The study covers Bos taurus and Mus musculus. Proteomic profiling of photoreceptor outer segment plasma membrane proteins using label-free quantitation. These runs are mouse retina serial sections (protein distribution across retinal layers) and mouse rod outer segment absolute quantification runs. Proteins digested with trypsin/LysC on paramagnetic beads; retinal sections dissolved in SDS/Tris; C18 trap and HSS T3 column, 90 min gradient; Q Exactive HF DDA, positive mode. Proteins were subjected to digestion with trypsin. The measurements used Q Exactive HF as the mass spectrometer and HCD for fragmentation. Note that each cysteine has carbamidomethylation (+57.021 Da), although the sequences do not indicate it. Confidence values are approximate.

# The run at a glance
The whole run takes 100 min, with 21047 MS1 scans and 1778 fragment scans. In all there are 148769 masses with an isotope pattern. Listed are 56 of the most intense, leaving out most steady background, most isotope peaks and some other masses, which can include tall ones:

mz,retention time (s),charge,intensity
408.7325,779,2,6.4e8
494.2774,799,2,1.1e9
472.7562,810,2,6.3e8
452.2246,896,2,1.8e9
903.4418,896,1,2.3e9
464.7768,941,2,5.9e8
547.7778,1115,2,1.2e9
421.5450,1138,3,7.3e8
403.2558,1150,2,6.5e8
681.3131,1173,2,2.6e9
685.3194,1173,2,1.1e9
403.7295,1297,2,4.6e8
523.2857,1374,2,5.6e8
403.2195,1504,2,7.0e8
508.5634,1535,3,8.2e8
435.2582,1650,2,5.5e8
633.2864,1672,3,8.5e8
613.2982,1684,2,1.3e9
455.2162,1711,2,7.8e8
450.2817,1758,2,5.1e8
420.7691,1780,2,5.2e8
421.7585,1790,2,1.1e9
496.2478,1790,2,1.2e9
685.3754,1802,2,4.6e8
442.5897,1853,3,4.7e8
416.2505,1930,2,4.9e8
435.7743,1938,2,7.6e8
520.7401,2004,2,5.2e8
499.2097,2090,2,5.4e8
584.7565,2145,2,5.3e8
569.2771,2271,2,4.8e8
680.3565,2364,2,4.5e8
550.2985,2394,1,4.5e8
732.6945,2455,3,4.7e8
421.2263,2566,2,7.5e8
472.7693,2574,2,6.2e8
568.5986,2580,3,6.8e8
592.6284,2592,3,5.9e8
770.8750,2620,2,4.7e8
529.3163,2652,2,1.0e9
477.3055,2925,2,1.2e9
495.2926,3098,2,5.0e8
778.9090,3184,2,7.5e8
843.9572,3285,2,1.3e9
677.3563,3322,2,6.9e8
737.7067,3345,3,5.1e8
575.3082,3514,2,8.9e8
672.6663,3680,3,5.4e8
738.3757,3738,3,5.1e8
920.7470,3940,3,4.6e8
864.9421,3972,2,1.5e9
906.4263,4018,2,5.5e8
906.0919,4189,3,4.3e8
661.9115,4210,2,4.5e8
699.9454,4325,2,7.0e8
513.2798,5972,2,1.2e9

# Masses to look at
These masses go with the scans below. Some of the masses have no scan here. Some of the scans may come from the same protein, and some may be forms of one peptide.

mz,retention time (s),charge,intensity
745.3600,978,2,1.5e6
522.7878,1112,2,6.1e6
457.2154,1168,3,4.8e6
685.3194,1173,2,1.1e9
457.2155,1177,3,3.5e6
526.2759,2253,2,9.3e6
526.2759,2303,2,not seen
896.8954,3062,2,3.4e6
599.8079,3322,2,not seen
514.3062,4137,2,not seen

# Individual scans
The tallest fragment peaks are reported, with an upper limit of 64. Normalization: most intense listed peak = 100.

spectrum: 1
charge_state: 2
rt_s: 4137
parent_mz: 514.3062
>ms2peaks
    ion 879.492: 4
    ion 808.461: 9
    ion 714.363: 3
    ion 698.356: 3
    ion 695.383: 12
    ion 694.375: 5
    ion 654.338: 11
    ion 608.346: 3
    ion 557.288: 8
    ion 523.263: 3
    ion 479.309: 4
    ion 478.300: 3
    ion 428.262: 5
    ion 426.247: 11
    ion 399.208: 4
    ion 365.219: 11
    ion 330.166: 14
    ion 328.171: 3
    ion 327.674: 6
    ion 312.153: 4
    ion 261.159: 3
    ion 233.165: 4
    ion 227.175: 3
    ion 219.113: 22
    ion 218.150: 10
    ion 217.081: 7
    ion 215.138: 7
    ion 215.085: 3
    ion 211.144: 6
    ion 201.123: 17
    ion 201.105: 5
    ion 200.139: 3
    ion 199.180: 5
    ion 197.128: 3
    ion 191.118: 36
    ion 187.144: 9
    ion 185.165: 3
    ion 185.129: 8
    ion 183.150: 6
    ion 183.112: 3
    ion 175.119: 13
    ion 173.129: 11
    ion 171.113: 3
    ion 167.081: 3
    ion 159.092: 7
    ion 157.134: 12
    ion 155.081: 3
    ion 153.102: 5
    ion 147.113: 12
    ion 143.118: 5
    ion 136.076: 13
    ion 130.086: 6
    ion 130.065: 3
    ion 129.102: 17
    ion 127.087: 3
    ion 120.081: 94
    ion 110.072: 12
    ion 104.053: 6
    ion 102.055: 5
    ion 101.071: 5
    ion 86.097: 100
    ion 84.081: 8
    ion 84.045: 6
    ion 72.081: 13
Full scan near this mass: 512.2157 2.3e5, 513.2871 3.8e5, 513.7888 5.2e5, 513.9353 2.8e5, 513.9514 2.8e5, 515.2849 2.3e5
Labelled peaks: nothing assigned
Assignment: unidentified

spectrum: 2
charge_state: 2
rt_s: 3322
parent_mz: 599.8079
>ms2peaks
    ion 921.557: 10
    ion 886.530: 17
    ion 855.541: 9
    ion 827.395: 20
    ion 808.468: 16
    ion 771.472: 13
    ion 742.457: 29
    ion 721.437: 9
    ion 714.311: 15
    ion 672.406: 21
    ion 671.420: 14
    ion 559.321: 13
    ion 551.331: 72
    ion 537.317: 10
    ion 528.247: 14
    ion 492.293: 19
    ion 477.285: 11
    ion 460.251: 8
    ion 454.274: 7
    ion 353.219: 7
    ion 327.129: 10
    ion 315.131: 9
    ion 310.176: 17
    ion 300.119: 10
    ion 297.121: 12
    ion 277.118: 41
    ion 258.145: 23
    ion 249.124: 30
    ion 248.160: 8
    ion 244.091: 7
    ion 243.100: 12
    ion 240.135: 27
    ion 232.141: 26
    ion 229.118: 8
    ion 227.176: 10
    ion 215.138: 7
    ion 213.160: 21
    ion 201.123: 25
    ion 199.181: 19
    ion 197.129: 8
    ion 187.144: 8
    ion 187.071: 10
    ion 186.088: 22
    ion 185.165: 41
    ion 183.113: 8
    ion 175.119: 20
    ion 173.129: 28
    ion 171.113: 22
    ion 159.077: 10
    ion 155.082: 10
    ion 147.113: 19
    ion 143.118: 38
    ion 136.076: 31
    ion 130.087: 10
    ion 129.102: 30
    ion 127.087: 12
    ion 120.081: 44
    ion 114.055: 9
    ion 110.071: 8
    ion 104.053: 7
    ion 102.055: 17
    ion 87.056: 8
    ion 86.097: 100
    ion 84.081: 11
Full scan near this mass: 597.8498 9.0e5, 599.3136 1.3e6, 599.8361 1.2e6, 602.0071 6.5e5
Labelled peaks: imm. L/I = 86.097; a2 = 143.118; imm. Y = 136.076; y1-H2O = 129.102; b3-H2O = 240.135; b3 = 258.145; b2 = 171.113; y7 = 827.395; y1 = 147.113; y2 = 310.176; y6 = 714.311; y4 = 528.247; imm. K-NH3 = 84.081; y1-NH3 = 130.087; b4-H2O = 353.219; imm. M = 104.053
Assignment: GLSILADSMYK isolated at M+1 [90%]

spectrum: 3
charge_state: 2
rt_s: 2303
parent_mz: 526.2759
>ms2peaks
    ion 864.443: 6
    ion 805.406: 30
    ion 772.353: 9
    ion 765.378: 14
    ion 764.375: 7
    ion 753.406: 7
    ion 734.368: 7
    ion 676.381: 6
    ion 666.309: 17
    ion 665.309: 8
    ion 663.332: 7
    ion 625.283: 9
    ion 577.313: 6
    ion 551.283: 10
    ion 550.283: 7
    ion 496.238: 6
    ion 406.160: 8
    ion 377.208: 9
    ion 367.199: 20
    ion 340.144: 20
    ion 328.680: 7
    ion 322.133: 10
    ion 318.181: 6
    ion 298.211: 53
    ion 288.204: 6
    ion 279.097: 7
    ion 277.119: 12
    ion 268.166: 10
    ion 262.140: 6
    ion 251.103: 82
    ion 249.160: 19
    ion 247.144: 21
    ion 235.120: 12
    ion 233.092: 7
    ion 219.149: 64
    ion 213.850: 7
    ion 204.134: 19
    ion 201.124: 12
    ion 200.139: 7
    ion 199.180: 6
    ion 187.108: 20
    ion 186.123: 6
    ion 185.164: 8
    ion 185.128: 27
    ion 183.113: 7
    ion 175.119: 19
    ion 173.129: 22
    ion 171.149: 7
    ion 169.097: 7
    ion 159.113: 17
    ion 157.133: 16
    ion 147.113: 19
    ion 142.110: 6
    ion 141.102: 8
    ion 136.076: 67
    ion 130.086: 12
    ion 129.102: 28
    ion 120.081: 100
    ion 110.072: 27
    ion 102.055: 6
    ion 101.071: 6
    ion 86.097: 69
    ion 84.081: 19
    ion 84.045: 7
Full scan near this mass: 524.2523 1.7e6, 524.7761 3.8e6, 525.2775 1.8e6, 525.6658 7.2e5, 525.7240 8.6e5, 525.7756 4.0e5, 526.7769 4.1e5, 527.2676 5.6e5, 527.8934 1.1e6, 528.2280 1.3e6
Labelled peaks: imm. F = 120.081; internal SY = 251.103; imm. L/I = 86.097; imm. Y = 136.076; a2 = 219.149; y2 = 298.211; y7 = 805.406; y1 = 185.128; b2 = 247.144; y6 = 734.368; y5 = 663.332; internal YD = 279.097; internal SY-H2O = 233.092; b3 = 318.181
Assignment: FVAASYDIR(+10.01) [99%]

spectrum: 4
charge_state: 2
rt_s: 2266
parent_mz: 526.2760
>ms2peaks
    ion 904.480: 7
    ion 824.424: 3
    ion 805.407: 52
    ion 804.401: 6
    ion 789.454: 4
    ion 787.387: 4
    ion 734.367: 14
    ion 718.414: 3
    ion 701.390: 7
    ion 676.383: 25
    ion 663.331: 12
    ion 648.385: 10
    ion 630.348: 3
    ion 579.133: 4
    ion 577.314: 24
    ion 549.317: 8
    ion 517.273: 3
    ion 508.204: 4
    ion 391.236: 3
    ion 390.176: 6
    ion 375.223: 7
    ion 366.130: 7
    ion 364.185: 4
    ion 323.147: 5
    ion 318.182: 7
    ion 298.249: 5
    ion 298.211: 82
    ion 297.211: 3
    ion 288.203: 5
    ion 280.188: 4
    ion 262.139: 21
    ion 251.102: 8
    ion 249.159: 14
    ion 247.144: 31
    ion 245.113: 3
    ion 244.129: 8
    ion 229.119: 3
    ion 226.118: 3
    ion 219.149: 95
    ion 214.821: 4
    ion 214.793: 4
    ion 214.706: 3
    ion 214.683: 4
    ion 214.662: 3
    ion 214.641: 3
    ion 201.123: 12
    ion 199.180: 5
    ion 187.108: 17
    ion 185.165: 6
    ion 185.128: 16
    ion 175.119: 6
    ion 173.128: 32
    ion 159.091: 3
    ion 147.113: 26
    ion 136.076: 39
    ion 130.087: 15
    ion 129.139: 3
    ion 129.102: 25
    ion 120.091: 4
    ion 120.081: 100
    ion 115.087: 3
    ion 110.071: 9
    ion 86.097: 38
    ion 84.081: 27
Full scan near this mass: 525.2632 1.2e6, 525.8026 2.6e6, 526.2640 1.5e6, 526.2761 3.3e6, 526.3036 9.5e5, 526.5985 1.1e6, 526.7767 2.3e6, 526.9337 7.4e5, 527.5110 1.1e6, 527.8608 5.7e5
Same precursor as scan 3. Recurring here: that scan's b2, b3, y1, y2, y5, y6 and y7.
Labelled peaks: imm. F = 120.081; a2 = 219.149; y2 = 298.211; y7 = 805.407; imm. Y = 136.076; imm. L/I = 86.097; b2 = 247.144; y1 = 185.128; y6 = 734.367; y5 = 663.331; internal DI-CO = 201.123; internal SY = 251.102; internal SYD = 366.130; y8 = 904.480; b3 = 318.182; y7-H2O = 787.387; internal DI = 229.119; precursor-H2O(2+) = 517.273
Assignment: FVAASYDIR(+10.01) [99%]

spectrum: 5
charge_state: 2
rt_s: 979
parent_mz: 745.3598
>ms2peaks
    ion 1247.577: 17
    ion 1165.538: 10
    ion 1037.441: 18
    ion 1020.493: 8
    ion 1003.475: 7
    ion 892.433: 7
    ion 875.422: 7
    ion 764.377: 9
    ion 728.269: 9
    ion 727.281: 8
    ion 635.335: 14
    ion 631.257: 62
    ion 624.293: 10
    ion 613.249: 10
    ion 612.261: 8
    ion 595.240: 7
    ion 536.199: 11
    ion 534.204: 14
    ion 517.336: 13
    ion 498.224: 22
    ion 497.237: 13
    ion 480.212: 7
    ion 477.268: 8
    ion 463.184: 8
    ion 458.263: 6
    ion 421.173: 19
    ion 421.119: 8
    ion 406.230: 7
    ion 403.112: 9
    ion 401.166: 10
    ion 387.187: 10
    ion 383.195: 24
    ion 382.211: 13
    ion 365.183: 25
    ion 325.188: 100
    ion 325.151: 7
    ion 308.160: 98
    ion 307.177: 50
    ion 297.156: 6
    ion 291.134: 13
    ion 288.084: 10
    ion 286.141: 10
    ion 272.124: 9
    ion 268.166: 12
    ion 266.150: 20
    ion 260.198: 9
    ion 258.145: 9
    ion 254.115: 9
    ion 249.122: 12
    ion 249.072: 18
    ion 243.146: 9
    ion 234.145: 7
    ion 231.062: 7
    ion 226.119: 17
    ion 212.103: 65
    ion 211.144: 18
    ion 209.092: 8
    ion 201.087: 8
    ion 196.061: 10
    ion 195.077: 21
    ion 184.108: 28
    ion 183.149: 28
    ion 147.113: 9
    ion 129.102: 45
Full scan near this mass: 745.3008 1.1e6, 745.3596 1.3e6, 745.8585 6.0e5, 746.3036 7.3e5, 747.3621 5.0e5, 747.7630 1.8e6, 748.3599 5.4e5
Labelled peaks: nothing assigned
Assignment: none found

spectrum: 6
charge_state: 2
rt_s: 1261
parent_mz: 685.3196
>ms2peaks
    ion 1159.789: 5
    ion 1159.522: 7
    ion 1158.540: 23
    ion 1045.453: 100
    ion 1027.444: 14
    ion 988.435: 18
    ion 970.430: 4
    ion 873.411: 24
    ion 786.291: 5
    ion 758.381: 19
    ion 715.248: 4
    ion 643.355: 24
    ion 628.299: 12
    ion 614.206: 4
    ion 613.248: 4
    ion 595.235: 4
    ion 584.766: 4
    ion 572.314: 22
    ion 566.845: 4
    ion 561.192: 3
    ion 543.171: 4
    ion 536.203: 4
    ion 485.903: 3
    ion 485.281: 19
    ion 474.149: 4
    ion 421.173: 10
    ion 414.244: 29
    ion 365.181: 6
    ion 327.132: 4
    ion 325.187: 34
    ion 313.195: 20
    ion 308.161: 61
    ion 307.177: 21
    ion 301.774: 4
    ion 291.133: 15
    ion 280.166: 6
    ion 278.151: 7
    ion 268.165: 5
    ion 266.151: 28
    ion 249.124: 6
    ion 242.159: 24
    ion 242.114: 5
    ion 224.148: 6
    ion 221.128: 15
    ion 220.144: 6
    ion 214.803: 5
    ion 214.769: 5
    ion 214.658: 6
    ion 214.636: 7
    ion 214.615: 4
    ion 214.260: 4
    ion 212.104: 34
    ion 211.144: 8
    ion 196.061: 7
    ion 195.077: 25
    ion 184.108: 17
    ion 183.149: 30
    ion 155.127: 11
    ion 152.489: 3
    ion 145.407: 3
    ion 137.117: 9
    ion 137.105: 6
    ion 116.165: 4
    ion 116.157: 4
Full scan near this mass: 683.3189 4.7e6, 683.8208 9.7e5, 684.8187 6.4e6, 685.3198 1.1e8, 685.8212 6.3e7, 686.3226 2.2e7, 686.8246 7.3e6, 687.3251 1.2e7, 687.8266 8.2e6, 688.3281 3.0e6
Labelled peaks: y11 = 1045.453; b3-NH3 = 308.161; b3 = 325.187; b2 = 212.104; internal PL-CO = 183.149; y4 = 414.244; b2-NH3 = 195.077; y9 = 873.411; y2 = 242.159; y7 = 643.355; y12 = 1158.540; y6 = 572.314; b3-H2O = 307.177; y3 = 313.195; y5 = 485.281; y8 = 758.381; y10 = 988.435; a2 = 184.108; y11-H2O = 1027.444; y13(2+) = 628.299; y1 = 155.127; y1-H2O = 137.117; internal PL = 211.144; b4-NH3 = 365.181; y2-H2O = 224.148; internal PLG = 268.165; b6-NH3 = 595.235; internal PLGDDD = 613.248; y10-H2O = 970.430
Assignment: NPLGDDDASATASK(+8.01) [99%]

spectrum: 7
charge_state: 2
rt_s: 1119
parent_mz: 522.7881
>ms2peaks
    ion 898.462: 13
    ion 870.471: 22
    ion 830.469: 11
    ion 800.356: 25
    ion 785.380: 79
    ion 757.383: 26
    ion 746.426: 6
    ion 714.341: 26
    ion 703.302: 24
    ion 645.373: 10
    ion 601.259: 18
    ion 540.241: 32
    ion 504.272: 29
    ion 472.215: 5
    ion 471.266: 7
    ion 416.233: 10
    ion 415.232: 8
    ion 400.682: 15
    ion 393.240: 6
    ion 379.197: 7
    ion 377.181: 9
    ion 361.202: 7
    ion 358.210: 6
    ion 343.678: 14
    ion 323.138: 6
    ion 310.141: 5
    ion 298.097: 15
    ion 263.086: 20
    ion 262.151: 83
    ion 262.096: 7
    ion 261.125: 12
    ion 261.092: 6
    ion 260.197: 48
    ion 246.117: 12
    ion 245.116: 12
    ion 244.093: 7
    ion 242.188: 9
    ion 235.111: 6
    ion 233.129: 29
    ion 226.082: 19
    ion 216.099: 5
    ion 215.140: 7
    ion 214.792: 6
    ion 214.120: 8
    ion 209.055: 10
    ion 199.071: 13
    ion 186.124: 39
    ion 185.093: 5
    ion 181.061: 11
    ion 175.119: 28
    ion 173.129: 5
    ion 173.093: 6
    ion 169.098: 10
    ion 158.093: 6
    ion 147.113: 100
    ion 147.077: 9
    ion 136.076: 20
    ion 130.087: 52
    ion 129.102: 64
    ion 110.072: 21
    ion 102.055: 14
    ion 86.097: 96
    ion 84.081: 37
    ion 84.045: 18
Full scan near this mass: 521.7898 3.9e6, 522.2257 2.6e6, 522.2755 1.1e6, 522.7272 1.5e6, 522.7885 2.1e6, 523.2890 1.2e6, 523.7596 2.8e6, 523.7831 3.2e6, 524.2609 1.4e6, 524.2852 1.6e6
Labelled peaks: y1 = 147.113; imm. L/I = 86.097; b7 = 785.380; y1-H2O = 129.102; y1-NH3 = 130.087; y2 = 260.197; imm. K-NH3 = 84.081; a7 = 757.383; b6 = 714.341; a8 = 870.471; b5 = 601.259; imm. E-H2O = 84.045; imm. E = 102.055; b8 = 898.462; y2-H2O = 242.188; a2 = 173.093; b4 = 472.215
Assignment: AERDELAIK [99%]

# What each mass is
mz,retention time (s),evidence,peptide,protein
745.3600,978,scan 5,unassigned,-
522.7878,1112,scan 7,AERDELAIK,Crocc
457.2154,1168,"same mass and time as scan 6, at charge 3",NPLGDDDASATASK(+8.01),Rho
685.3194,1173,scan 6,NPLGDDDASATASK(+8.01),Rho
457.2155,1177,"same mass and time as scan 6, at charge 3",NPLGDDDASATASK(+8.01),Rho
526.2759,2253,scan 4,FVAASYDIR(+10.01),Tmem67
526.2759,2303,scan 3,FVAASYDIR(+10.01),Tmem67
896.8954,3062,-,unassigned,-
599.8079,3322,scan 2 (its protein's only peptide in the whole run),GLSILADSMYK isolated at M+1,Rp1 (rests on one peptide)
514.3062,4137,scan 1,unassigned,-